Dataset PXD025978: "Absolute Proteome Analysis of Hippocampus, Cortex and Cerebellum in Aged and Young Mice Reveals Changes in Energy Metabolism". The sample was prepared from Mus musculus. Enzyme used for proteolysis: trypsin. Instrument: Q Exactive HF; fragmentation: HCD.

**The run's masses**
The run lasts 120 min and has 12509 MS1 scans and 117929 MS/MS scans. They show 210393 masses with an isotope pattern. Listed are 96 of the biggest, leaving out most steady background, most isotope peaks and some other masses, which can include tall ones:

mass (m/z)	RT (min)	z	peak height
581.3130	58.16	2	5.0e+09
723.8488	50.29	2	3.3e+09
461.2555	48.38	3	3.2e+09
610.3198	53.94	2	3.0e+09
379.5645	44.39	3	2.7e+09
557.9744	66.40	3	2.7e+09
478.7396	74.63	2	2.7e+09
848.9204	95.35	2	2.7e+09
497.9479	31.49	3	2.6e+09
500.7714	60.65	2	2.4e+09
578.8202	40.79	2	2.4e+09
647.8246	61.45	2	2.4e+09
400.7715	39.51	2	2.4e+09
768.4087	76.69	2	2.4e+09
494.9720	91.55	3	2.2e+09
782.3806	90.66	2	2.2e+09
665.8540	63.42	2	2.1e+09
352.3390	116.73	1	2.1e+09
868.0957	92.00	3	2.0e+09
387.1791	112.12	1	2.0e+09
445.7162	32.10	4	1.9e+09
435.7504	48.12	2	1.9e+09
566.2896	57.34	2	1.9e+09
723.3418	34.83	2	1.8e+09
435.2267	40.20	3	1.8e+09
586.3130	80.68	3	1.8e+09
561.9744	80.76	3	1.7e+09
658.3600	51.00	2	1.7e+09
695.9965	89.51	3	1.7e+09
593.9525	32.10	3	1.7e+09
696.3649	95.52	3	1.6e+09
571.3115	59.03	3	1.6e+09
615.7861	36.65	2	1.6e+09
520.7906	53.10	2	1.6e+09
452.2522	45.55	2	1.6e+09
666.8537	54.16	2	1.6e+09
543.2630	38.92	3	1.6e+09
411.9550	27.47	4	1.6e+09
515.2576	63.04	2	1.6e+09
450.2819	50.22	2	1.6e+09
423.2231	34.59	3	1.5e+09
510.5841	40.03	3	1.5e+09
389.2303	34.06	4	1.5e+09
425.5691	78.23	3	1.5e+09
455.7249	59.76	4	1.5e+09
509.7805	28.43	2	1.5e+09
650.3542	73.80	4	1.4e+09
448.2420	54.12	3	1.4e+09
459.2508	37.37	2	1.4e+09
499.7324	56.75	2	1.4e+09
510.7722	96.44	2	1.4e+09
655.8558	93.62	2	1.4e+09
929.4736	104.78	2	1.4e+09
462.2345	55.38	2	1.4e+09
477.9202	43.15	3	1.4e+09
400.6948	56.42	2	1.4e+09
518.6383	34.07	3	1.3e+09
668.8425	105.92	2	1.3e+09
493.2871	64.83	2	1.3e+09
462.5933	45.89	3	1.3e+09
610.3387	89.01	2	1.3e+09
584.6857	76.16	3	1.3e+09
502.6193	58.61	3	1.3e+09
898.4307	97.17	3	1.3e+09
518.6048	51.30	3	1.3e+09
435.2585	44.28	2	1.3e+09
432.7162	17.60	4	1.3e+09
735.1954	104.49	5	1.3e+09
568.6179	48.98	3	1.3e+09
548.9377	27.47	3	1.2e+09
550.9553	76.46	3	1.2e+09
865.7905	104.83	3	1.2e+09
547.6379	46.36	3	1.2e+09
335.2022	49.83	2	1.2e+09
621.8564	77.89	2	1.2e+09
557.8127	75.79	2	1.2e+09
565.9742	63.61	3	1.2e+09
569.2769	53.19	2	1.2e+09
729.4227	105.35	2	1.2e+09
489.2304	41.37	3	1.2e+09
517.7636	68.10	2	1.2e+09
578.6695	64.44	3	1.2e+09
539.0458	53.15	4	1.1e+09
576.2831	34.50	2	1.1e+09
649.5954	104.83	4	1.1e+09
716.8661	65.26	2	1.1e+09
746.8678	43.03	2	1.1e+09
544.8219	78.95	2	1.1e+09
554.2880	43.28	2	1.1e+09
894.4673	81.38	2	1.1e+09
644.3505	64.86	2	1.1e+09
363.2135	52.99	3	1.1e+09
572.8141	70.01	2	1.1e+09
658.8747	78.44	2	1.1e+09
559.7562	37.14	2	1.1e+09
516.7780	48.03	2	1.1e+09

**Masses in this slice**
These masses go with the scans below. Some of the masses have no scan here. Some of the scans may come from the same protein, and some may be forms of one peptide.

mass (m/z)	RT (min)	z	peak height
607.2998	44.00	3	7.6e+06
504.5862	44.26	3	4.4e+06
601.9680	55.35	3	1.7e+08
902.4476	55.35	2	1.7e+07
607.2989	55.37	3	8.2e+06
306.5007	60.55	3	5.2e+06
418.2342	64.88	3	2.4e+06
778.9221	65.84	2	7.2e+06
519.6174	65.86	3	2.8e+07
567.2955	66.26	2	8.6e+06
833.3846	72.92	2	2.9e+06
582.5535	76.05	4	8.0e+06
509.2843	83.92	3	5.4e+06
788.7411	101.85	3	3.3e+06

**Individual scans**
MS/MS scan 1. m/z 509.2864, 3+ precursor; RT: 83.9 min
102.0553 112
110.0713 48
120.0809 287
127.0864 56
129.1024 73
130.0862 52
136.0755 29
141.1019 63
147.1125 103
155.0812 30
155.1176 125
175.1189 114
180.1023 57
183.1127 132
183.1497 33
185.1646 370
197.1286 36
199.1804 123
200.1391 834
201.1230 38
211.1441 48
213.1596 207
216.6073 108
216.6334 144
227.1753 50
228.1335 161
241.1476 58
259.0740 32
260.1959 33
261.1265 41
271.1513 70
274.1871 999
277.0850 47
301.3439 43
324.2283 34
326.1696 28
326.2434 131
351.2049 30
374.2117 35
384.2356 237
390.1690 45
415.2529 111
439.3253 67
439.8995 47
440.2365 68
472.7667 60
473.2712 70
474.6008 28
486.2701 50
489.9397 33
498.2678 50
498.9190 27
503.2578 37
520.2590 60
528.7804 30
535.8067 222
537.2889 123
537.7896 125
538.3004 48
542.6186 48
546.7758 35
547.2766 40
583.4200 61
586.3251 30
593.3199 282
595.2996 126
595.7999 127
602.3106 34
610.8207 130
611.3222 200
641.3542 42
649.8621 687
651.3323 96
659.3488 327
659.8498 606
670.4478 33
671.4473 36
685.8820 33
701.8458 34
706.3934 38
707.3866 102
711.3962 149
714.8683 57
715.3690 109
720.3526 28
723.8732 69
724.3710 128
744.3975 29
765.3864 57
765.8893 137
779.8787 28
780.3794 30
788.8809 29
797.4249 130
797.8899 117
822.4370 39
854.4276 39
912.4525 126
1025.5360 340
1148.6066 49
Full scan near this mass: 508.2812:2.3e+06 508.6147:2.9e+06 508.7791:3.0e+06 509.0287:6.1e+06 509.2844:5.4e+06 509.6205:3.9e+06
Peptide call: NILDVARQLNDVR
Confidence in the match: very strong, 99%
Source protein: Porphobilinogen deaminase (Hmbs, P22907)
Ions assigned: 175.1189 = y1 | 200.1391 = a2 | 228.1335 = b2 | 274.1871 = y2 | 486.2701 = y8++ | 503.2578 = y4 | 535.8067 = y9++ | 593.3199 = y10++ | 641.3542 = y11-NH3++ | 649.8621 = y11++ | 744.3975 = y6
Further peaks fit a co-eluting peptide: NRLPPEFSPLIIK (3+), giving 147.1125 = y1 | 260.1959 = y2 | 271.1513 = b2 | 384.2356 = b3 | 583.4200 = y5 | 670.4478 = y6 | 707.3866 = b6

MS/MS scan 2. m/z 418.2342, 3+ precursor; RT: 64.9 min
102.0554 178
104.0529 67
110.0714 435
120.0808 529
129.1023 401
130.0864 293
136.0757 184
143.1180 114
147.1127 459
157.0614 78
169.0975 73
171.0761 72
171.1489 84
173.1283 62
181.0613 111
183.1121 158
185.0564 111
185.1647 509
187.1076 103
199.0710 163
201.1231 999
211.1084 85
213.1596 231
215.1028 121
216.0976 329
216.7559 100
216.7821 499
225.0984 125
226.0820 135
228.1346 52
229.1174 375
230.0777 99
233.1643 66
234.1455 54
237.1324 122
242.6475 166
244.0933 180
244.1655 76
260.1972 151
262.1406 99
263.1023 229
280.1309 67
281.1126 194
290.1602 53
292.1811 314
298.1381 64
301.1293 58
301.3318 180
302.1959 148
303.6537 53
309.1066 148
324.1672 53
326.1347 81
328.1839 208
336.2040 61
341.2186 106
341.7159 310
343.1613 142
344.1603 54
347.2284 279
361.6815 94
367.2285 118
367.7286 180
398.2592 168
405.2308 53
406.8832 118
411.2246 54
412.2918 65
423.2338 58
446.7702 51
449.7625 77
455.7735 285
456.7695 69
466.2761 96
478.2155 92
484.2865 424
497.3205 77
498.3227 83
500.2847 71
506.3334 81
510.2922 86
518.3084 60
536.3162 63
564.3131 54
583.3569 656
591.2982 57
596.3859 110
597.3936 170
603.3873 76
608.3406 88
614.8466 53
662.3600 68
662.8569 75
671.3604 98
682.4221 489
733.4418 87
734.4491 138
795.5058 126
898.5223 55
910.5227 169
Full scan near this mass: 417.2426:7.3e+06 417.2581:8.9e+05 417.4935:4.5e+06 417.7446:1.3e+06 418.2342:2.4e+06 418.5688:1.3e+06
Peptide call: NEVDLVVHSLK
Confidence in the match: very strong, 99%
Source protein: Porphobilinogen deaminase (Hmbs, P22907)
Ions assigned: 102.0554 = E immonium | 110.0714 = H immonium | 129.1023 = y1-H2O | 130.0864 = y1-NH3 | 147.1127 = y1 | 216.0976 = a2 | 226.0820 = b2-H2O | 242.6475 = y4++ | 244.0933 = b2 | 260.1972 = y2 | 292.1811 = y5++ | 324.1672 = int VHS | 326.1347 = b3-NH3 | 328.1839 = int VDL | 336.2040 = int VVH | 341.7159 = y6++ | 343.1613 = b3 | 347.2284 = y3 | 398.2592 = y7++ | 423.2338 = int VVHS | 446.7702 = y8-H2O++ | 455.7735 = y8++ | 466.2761 = y4-H2O | 484.2865 = y4 | 583.3569 = y5 | 682.4221 = y6 | 795.5058 = y7 | 910.5227 = y8
Further peaks fit a co-eluting peptide: LVINDLTYHVRPPK (4+), giving 213.1596 = b2 | 244.1655 = y2 | 341.2186 = y3 | 497.3205 = y4 | 596.3859 = y5 | 733.4418 = y6

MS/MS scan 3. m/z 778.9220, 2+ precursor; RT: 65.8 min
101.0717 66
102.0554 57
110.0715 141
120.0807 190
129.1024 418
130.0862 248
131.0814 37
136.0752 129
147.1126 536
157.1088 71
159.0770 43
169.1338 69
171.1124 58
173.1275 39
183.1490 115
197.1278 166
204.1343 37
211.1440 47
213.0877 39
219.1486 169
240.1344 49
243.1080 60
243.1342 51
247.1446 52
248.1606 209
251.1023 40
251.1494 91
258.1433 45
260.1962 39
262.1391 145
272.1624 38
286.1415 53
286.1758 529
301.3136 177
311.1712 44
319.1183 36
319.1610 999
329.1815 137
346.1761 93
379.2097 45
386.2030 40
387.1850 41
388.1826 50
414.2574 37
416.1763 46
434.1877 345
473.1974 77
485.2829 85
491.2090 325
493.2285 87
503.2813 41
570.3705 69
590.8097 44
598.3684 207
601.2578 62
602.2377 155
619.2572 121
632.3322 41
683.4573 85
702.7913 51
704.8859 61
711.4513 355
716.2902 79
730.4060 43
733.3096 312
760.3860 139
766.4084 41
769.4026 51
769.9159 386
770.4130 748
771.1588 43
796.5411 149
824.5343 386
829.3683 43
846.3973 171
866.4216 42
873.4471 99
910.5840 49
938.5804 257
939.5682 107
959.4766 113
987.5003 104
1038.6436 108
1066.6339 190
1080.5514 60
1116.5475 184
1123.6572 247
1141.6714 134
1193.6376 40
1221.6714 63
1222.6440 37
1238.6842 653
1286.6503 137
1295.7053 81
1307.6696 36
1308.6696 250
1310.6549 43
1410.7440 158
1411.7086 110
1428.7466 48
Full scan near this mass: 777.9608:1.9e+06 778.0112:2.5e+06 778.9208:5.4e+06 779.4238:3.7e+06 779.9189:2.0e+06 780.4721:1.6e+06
Peptide call: RGISALLLNQGN(+0.98)GDK
Confidence in the match: very strong, 99%
Source protein: Sodium/calcium exchanger 2 (Slc8a2, Q8K596)
Ions assigned: 101.0717 = Q immonium | 129.1024 = y1-H2O | 130.0862 = y1-NH3 | 131.0814 = int SA-CO | 147.1126 = y1 | 159.0770 = int SA | 171.1124 = int GI | 240.1344 = int GIS-H2O | 243.1080 = int NQ | 258.1433 = int GIS | 262.1391 = y2 | 272.1624 = int ISA | 319.1610 = y3 | 329.1815 = int GISA | 416.1763 = y4-H2O | 434.1877 = y4 | 473.1974 = y5-H2O | 485.2829 = b5 | 491.2090 = y5 | 570.3705 = a6 | 598.3684 = b6 | 601.2578 = y6-H2O | 602.2377 = y6-NH3 | 683.4573 = a7 | 711.4513 = b7 | 716.2902 = y7-NH3 | 733.3096 = y7 | 769.9159 = precursor-H2O++ | 770.4130 = precursor-NH3++ | 796.5411 = a8 | 824.5343 = b8 | 829.3683 = y8-NH3 | 846.3973 = y8 | 910.5840 = a9 | 938.5804 = b9 | 959.4766 = y9 | 1038.6436 = a10 | 1066.6339 = b10 | 1123.6572 = b11 | 1238.6842 = b12 | 1295.7053 = b13 | 1410.7440 = b14

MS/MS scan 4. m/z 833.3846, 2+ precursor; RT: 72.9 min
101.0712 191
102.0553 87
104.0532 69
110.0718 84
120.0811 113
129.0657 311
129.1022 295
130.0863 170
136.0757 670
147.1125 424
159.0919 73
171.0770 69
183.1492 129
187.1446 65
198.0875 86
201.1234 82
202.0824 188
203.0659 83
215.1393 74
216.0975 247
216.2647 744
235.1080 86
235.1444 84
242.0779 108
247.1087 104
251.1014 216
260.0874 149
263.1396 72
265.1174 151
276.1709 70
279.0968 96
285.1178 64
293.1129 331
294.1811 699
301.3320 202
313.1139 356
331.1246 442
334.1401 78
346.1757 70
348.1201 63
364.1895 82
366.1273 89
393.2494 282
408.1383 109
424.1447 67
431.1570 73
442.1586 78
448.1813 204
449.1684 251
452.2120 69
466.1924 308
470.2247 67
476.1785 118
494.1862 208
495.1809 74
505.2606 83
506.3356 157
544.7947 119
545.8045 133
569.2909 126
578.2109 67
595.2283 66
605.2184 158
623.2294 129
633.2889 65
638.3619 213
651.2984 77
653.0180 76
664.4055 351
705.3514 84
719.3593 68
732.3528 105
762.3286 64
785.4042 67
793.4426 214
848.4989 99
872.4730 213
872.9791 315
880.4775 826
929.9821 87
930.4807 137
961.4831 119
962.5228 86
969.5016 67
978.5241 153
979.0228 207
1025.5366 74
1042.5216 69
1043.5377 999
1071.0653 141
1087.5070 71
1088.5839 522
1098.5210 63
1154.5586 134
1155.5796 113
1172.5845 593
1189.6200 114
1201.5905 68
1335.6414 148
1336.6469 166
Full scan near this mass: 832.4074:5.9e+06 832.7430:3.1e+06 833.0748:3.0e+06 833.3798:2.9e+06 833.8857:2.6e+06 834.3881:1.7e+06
Peptide call: AGSDYEYSEGTLVFK
Confidence in the match: very strong, 99%
Source protein: Sodium/calcium exchanger 2 (Slc8a2, Q8K596)
Ions assigned: 101.0712 = a2 | 102.0553 = E immonium | 120.0811 = F immonium | 129.0657 = b2 | 129.1022 = y1-H2O | 130.0863 = y1-NH3 | 136.0757 = Y immonium | 147.1125 = y1 | 187.1446 = int TL-CO | 198.0875 = b3-H2O | 203.0659 = int SD | 215.1393 = int TL | 216.0975 = b3 | 242.0779 = int GSD-H2O | 251.1014 = int YS | 260.0874 = int GSD | 265.1174 = int YE-CO | 276.1709 = y2-H2O | 279.0968 = int DY | 293.1129 = int YE | 294.1811 = y2 | 313.1139 = b4-H2O | 331.1246 = b4 | 348.1201 = int SDY-H2O | 366.1273 = int SDY | 393.2494 = y3 | 408.1383 = int DYE | 466.1924 = a5 | 476.1785 = b5-H2O | 494.1862 = b5 | 506.3356 = y4 | 605.2184 = b6-H2O | 623.2294 = b6 | 664.4055 = y6 | 793.4426 = y7 | 880.4775 = y8 | 1025.5366 = y9-H2O | 1043.5377 = y9 | 1172.5845 = y10 | 1335.6414 = y11 | 1336.6469 = y11 iso1

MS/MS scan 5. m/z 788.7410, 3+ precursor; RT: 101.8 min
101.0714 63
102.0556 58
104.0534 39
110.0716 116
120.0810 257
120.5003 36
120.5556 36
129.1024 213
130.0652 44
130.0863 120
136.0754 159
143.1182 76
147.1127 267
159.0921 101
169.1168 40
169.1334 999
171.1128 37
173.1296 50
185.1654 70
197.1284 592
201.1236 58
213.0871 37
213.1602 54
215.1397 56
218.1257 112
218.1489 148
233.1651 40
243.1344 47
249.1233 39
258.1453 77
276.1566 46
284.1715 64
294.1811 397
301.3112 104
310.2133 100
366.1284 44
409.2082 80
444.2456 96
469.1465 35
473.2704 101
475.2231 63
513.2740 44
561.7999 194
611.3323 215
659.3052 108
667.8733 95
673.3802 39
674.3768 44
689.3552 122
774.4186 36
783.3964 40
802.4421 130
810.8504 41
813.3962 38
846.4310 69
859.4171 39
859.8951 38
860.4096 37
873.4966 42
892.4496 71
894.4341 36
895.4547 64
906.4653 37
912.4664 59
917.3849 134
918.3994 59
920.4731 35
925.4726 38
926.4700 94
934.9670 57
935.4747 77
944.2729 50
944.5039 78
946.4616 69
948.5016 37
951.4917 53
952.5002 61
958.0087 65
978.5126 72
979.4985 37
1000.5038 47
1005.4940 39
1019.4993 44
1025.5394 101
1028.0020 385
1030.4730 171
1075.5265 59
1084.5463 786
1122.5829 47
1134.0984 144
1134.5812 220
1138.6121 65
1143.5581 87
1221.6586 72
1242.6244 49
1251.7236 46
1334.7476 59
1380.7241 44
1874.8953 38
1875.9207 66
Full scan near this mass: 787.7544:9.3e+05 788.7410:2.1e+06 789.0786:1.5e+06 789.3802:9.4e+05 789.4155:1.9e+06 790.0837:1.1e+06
Peptide call: PVLGENNRLEVIIEESYDFK
Confidence in the match: very strong, 99%
Source protein: Sodium/calcium exchanger 2 (Slc8a2, Q8K596)
Ions assigned: 102.0556 = E immonium | 120.0810 = F immonium | 129.1024 = y1-H2O | 130.0863 = y1-NH3 | 136.0754 = Y immonium | 143.1182 = int LG-CO | 147.1127 = y1 | 169.1334 = a2 | 171.1128 = int LG | 185.1654 = int VL-CO | 197.1284 = b2 | 213.1602 = int VL | 215.1397 = int LE-CO | 243.1344 = int LE | 294.1811 = y2 | 310.2133 = b3 | 366.1284 = int SYD | 409.2082 = y3 | 513.2740 = int NRLE | 561.7999 = b10++ | 611.3323 = b11++ | 659.3052 = y5 | 667.8733 = b12++ | 917.3849 = y7 | 926.4700 = y15-NH3++ | 934.9670 = y15++ | 935.4747 = y15++ iso1 | 978.5126 = b17++ | 1019.4993 = y17-NH3++ | 1028.0020 = y17++ | 1030.4730 = y8 | 1084.5463 = y18++ | 1122.5829 = b10 | 1143.5581 = y9 | 1221.6586 = b11 | 1242.6244 = y10 | 1334.7476 = b12

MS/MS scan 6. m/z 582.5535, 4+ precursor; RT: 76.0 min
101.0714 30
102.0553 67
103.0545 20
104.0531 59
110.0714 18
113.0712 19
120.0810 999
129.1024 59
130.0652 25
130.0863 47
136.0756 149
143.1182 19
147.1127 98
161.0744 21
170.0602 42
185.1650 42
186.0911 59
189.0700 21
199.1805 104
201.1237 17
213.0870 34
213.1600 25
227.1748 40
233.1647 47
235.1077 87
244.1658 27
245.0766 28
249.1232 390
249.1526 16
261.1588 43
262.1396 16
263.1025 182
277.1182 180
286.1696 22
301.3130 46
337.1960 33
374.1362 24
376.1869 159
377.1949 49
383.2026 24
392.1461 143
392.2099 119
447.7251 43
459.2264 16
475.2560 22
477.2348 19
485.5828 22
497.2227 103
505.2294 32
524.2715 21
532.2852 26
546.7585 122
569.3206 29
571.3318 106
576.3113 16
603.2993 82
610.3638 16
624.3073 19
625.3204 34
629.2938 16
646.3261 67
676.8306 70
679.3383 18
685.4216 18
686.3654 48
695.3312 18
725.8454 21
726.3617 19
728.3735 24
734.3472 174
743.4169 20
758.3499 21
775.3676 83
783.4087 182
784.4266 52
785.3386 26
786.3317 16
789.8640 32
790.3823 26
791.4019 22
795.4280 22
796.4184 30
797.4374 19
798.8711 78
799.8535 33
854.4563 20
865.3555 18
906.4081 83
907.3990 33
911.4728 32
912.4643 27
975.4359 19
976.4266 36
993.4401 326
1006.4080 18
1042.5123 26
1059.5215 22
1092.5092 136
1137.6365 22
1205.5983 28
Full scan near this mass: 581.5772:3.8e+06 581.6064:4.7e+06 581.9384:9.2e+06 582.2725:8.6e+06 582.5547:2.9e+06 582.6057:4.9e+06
Peptide call: LLNLRVGDAQGMFEPDGGGRPK
Confidence in the match: very strong, 99%
Source protein: Sodium/calcium exchanger 2 (Slc8a2, Q8K596)
Ions assigned: 101.0714 = Q immonium | 102.0553 = E immonium | 104.0531 = M immonium | 120.0810 = F immonium | 129.1024 = y1-H2O | 130.0863 = y1-NH3 | 147.1127 = y1 | 199.1805 = a2 | 227.1748 = b2 | 244.1658 = y2 | 286.1696 = y6++ | 383.2026 = y8-H2O++ | 392.2099 = y8++ | 447.7251 = y9-H2O++ | 459.2264 = y13+++ | 569.3206 = b11++ | 571.3318 = y6 | 624.3073 = y12++ | 686.3654 = y7 | 783.4087 = y8 | 912.4643 = y9 | 1042.5123 = b20++ | 1059.5215 = y10 | 1137.6365 = b11
Further peaks fit a co-eluting peptide: FEDFLVSMENNRDK (3+), giving 262.1396 = y2 | 277.1182 = b2 | 392.1461 = b3 | 532.2852 = y4 | 646.3261 = y5 | 775.3676 = y6 | 906.4081 = y7 | 993.4401 = y8 | 1092.5092 = y9 | 1205.5983 = y10

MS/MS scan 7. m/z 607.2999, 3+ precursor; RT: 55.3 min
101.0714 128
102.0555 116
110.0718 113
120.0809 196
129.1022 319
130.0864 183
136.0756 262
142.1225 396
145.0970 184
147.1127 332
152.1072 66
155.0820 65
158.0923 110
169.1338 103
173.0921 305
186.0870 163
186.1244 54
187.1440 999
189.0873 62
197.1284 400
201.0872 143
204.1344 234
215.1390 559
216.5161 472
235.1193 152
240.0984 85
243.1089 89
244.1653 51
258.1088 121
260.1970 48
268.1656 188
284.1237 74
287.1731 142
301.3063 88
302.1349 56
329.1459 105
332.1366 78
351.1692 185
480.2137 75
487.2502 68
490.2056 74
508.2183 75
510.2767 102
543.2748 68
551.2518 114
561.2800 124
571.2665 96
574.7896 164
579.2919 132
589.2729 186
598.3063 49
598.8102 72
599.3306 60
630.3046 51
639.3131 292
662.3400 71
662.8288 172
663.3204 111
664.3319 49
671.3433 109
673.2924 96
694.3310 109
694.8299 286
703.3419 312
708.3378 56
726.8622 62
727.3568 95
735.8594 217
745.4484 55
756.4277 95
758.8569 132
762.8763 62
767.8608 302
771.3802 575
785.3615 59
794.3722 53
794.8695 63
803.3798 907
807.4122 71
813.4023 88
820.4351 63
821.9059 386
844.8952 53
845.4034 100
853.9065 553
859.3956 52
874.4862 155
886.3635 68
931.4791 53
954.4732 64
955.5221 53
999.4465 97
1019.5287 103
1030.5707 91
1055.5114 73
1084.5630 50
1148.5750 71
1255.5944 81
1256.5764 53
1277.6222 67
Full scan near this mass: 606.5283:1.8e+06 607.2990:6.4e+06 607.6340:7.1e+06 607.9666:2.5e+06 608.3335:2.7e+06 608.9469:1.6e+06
Peptide call: ITAEQEEAQRIAEM(+15.99)GK
Confidence in the match: very strong, 99%
Source protein: Sodium/calcium exchanger 2 (Slc8a2, Q8K596)
Ions assigned: 101.0714 = Q immonium | 102.0555 = E immonium | 129.1022 = y1-H2O | 130.0864 = y1-NH3 | 145.0970 = int TA-CO | 147.1127 = y1 | 155.0820 = int TA-H2O | 173.0921 = int TA | 186.1244 = y2-H2O | 187.1440 = a2 | 197.1284 = b2-H2O | 201.0872 = int AE | 204.1344 = y2 | 215.1390 = b2 | 240.0984 = int EQ-H2O | 258.1088 = int EQ | 268.1656 = b3-H2O | 284.1237 = int TAE-H2O | 287.1731 = y3-CH4SO | 302.1349 = int TAE | 329.1459 = int AEQ | 351.1692 = y3 | 480.2137 = y4 | 487.2502 = y5-CH4SO | 543.2748 = b5 | 551.2518 = y5 | 574.7896 = y10++ | 630.3046 = y11-H2O++ | 639.3131 = y11++ | 662.3400 = b12-NH3++ | 664.3319 = y6 | 671.3433 = y12-CH4SO++ | 694.3310 = y12-H2O++ | 694.8299 = y12-NH3++ | 703.3419 = y12++ | 726.8622 = b13-NH3++ | 735.8594 = y13-CH4SO++ | 758.8569 = y13-H2O++ | 767.8608 = y13++ | 771.3802 = y14-CH4SO++ | 794.3722 = y14-H2O++ | 794.8695 = y14-NH3++ | 803.3798 = y14++ | 820.4351 = y7 | 821.9059 = y15-CH4SO++ | 844.8952 = y15-H2O++ | 845.4034 = y15-H2O++ iso1 | 853.9065 = y15++ | 931.4791 = y8-NH3 | 1019.5287 = y9 | 1148.5750 = y10 | 1277.6222 = y11

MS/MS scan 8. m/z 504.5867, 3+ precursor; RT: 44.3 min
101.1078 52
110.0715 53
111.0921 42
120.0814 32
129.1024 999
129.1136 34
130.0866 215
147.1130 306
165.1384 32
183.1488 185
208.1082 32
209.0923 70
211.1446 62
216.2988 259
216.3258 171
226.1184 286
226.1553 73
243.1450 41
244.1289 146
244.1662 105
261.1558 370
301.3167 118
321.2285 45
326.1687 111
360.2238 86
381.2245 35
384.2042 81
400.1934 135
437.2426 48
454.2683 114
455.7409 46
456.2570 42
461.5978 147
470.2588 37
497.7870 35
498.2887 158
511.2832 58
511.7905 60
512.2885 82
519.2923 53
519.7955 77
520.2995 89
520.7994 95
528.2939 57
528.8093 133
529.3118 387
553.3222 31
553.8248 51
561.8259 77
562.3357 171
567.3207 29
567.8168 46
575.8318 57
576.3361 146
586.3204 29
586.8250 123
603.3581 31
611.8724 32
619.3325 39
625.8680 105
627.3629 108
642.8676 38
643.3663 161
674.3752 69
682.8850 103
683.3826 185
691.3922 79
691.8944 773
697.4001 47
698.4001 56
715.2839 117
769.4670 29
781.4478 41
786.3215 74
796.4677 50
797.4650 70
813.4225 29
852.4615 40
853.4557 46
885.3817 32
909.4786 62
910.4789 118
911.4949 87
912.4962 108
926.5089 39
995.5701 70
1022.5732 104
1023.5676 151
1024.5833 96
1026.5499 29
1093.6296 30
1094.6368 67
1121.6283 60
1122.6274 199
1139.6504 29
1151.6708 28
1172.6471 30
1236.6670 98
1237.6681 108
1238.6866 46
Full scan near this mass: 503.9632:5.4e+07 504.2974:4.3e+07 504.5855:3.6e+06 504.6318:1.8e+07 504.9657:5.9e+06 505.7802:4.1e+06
Peptide call: RENPCDAVVFHPK
Confidence in the match: strong, 90%
Source protein: Porphobilinogen deaminase (Hmbs, P22907)
Ions assigned: 101.1078 = K immonium | 110.0715 = H immonium | 120.0814 = F immonium | 129.1024 = y1-H2O | 129.1136 = a1 | 130.0866 = y1-NH3 | 147.1130 = y1 | 226.1553 = y2-H2O | 244.1662 = y2 | 381.2245 = y3 | 400.1934 = b3 | 528.2939 = y4 | 627.3629 = y5 | 715.2839 = b6 | 786.3215 = b7 | 797.4650 = y7 | 885.3817 = b8 | 912.4962 = y8

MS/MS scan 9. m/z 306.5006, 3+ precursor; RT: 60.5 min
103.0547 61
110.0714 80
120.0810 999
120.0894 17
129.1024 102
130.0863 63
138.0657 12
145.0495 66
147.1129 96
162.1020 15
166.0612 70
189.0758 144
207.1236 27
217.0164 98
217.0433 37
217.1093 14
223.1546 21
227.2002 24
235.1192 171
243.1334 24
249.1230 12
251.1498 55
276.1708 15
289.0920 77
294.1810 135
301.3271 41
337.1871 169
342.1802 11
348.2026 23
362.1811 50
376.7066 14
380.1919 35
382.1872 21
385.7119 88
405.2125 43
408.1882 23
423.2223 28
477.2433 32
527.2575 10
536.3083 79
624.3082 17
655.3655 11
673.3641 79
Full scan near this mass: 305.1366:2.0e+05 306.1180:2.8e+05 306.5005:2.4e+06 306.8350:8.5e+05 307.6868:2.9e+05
Peptide call: FPHLEFK
Confidence in the match: very strong, 99%
Source protein: Porphobilinogen deaminase (Hmbs, P22907)
Ions assigned: 110.0714 = H immonium | 120.0810 = F immonium | 129.1024 = y1-H2O | 130.0863 = y1-NH3 | 147.1129 = y1 | 207.1236 = int PH-CO | 223.1546 = int HL-CO | 235.1192 = int PH | 243.1334 = int LE | 251.1498 = int HL | 276.1708 = y2-H2O | 294.1810 = y2 | 337.1871 = y5++ | 348.2026 = int PHL | 362.1811 = int HLE-H2O | 376.7066 = y6-H2O++ | 380.1919 = int HLE | 382.1872 = b3 | 385.7119 = y6++ | 405.2125 = y3-H2O | 423.2223 = y3 | 477.2433 = int PHLE | 527.2575 = int HLEF | 536.3083 = y4 | 624.3082 = b5 | 673.3641 = y5

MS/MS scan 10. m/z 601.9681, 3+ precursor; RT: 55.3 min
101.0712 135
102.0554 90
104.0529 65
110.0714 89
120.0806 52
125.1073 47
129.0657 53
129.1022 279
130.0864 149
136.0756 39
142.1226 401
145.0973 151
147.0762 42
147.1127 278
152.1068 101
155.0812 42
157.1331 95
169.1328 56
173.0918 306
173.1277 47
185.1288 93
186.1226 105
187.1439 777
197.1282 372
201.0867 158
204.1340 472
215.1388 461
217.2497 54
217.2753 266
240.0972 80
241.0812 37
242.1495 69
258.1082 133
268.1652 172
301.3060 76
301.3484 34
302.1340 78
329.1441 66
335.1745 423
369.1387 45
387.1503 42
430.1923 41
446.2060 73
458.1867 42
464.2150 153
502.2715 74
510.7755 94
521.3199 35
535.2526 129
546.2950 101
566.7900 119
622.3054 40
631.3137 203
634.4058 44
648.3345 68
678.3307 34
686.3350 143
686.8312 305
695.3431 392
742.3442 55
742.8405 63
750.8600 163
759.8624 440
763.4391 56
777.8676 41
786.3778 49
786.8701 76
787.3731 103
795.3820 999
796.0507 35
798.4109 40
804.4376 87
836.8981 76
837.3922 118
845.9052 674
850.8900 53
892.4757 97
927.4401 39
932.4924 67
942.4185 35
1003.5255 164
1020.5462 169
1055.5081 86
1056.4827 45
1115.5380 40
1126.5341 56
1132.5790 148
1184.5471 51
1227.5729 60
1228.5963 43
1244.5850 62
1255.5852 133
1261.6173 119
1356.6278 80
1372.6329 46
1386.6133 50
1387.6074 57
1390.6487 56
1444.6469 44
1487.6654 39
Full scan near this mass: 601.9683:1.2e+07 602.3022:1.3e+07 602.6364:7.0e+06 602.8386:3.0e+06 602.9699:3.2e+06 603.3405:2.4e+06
Relative to scan 7, this peptide measures about 16.00 Da lighter. The peaks in common include scan 7's b2, y1 and y2. Moved by the same mass: scan 7's y3 to 335.1745, y4 to 464.2150, y5 to 535.2526, y6 to 648.3345, y7 to 804.4376.
Peptide call: ITAEQEEAQRIAEMGK
Confidence in the match: very strong, 99%
Source protein: Sodium/calcium exchanger 2 (Slc8a2, Q8K596)
Ions assigned: 101.0712 = Q immonium | 102.0554 = E immonium | 104.0529 = M immonium | 129.1022 = y1-H2O | 130.0864 = y1-NH3 | 145.0973 = int TA-CO | 147.1127 = y1 | 155.0812 = int TA-H2O | 157.1331 = int IA-CO | 173.0918 = int TA | 185.1288 = int IA | 186.1226 = y2-H2O | 187.1439 = a2 | 197.1282 = b2-H2O | 201.0867 = int AE | 204.1340 = y2 | 215.1388 = b2 | 240.0972 = int EQ-H2O | 258.1082 = int EQ | 268.1652 = b3-H2O | 302.1340 = int TAE | 329.1441 = int AEQ | 335.1745 = y3 | 369.1387 = int EQE-H2O | 387.1503 = int EQE | 430.1923 = int TAEQ | 446.2060 = y4-H2O | 458.1867 = int AEQE | 464.2150 = y4 | 502.2715 = y9++ | 535.2526 = y5 | 566.7900 = y10++ | 622.3054 = y11-H2O++ | 631.3137 = y11++ | 648.3345 = y6 | 686.3350 = y12-H2O++ | 686.8312 = y12-NH3++ | 695.3431 = y12++ | 750.8600 = y13-H2O++ | 759.8624 = y13++ | 786.3778 = y14-H2O++ | 786.8701 = y14-NH3++ | 787.3731 = y14-NH3++ iso1 | 795.3820 = y14++ | 804.4376 = y7 | 836.8981 = y15-H2O++ | 837.3922 = y15-NH3++ | 845.9052 = y15++ | 932.4924 = y8 | 1003.5255 = y9 | 1115.5380 = y10-NH3 | 1132.5790 = y10 | 1244.5850 = y11-NH3 | 1261.6173 = y11

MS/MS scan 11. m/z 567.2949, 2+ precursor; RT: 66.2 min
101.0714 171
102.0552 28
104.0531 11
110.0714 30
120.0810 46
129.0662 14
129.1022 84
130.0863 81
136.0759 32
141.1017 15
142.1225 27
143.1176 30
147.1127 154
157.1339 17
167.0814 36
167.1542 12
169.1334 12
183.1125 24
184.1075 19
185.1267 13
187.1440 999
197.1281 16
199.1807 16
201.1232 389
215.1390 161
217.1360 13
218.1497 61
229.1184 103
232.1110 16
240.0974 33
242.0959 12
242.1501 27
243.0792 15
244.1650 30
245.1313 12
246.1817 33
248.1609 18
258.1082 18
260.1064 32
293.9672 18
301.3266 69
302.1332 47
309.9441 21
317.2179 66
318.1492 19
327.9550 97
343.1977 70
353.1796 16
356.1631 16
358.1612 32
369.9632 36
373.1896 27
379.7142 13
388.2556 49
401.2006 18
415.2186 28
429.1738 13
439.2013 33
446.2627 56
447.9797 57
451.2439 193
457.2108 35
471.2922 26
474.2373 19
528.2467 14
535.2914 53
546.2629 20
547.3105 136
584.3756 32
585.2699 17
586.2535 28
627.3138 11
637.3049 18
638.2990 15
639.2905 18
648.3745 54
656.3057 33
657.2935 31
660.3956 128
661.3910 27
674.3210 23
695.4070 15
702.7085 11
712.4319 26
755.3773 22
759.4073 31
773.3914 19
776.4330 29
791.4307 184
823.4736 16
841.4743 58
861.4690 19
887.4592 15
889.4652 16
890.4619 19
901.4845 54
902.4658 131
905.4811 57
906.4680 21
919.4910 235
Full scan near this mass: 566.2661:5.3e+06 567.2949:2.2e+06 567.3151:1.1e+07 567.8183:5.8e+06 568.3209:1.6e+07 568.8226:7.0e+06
Peptide call: DLEQLM(+15.99)GIAK
Confidence in the match: very strong, 99%
Source protein: Sodium/calcium exchanger 2 (Slc8a2, Q8K596)
Ions assigned: 101.0714 = Q immonium | 102.0552 = E immonium | 104.0531 = M immonium | 129.1022 = y1-H2O | 130.0863 = y1-NH3 | 147.1127 = y1 | 201.1232 = a2 | 218.1497 = y2 | 229.1184 = b2 | 242.1501 = int GIA | 318.1492 = int LM(+15.99)G | 358.1612 = b3 | 388.2556 = y4 | 471.2922 = y5-CH4SO | 535.2914 = y5 | 584.3756 = y6-CH4SO | 648.3745 = y6 | 712.4319 = y7-CH4SO | 759.4073 = y7-NH3 | 776.4330 = y7 | 841.4743 = y8-CH4SO | 887.4592 = y8-H2O | 905.4811 = y8
Further peaks fit a co-eluting peptide: TIQMLTEAVK (2+), giving 215.1390 = b2 | 246.1817 = y2 | 317.2179 = y3 | 343.1977 = b3 | 446.2627 = y4 | 474.2373 = b4 | 547.3105 = y5 | 660.3956 = y6 | 791.4307 = y7 | 919.4910 = y8

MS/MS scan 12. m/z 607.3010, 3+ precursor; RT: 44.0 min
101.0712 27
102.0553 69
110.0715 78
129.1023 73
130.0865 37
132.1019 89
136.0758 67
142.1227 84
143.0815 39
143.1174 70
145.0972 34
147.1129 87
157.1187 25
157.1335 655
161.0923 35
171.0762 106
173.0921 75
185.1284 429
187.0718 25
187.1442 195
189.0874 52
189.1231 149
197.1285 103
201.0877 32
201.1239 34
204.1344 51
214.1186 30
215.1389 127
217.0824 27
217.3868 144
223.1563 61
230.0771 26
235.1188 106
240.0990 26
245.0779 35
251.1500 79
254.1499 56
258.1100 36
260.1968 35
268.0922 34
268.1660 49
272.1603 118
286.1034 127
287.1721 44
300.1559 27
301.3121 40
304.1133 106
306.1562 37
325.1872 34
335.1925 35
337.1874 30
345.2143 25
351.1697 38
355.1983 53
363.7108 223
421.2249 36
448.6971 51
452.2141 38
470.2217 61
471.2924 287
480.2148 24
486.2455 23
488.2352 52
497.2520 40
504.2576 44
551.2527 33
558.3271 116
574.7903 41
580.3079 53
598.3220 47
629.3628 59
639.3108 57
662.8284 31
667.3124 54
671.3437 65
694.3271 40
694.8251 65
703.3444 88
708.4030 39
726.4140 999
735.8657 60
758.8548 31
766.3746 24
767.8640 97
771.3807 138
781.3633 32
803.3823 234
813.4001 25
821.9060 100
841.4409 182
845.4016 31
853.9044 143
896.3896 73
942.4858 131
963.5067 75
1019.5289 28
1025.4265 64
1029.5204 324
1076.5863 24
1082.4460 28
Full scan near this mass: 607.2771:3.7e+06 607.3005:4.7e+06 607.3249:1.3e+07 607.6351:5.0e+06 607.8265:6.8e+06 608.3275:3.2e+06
The same precursor as scan 7, but 11 min earlier. The peaks in common include that scan's y5, y9, y10++, y11++, y12++, y13++, y14++ and y15++.
Peptide call: ITAEQEEAQRIAEM(+15.99)GK
Confidence in the match: very strong, 99%
Source protein: Sodium/calcium exchanger 2 (Slc8a2, Q8K596)
Ions assigned: 101.0712 = Q immonium | 102.0553 = E immonium | 129.1023 = y1-H2O | 130.0865 = y1-NH3 | 147.1129 = y1 | 187.1442 = a2 | 197.1285 = b2-H2O | 204.1344 = y2 | 215.1389 = b2 | 268.1660 = b3-H2O | 287.1721 = y3-CH4SO | 351.1697 = y3 | 480.2148 = y4 | 551.2527 = y5 | 574.7903 = y10++ | 639.3108 = y11++ | 671.3437 = y12-CH4SO++ | 694.8251 = y12-NH3++ | 703.3444 = y12++ | 735.8657 = y13-CH4SO++ | 758.8548 = y13-H2O++ | 767.8640 = y13++ | 771.3807 = y14-CH4SO++ | 803.3823 = y14++ | 821.9060 = y15-CH4SO++ | 853.9044 = y15++ | 1019.5289 = y9

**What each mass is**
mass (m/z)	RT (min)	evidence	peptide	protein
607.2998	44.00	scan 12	ITAEQEEAQRIAEM(+15.99)GK	Slc8a2
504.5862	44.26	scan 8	RENPCDAVVFHPK	Hmbs
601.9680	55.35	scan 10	ITAEQEEAQRIAEMGK	Slc8a2
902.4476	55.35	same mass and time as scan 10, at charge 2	ITAEQEEAQRIAEMGK	Slc8a2
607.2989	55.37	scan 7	ITAEQEEAQRIAEM(+15.99)GK	Slc8a2
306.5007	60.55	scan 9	FPHLEFK	Hmbs
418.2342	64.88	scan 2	NEVDLVVHSLK	Hmbs
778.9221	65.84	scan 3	RGISALLLNQGN(+0.98)GDK	Slc8a2
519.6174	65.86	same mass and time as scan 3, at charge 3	RGISALLLNQGN(+0.98)GDK	Slc8a2
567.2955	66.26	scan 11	DLEQLM(+15.99)GIAK	Slc8a2
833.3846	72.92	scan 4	AGSDYEYSEGTLVFK	Slc8a2
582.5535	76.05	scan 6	LLNLRVGDAQGMFEPDGGGRPK	Slc8a2
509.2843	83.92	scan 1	NILDVARQLNDVR	Hmbs
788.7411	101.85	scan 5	PVLGENNRLEVIIEESYDFK	Slc8a2

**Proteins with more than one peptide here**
- Scans 1, 2, 8 and 9: 4 peptides of Porphobilinogen deaminase (Hmbs, P22907). These scans cover residues 88-98, 116-128, 158-164 and 349-361 of its 361 residues.
- Scans 3, 4, 5, 6, 7, 10, 11 and 12: 6 peptides of Sodium/calcium exchanger 2 (Slc8a2, Q8K596). These scans cover residues 330-339, 440-454, 482-503, 619-633 and 635-670 of its 921 residues.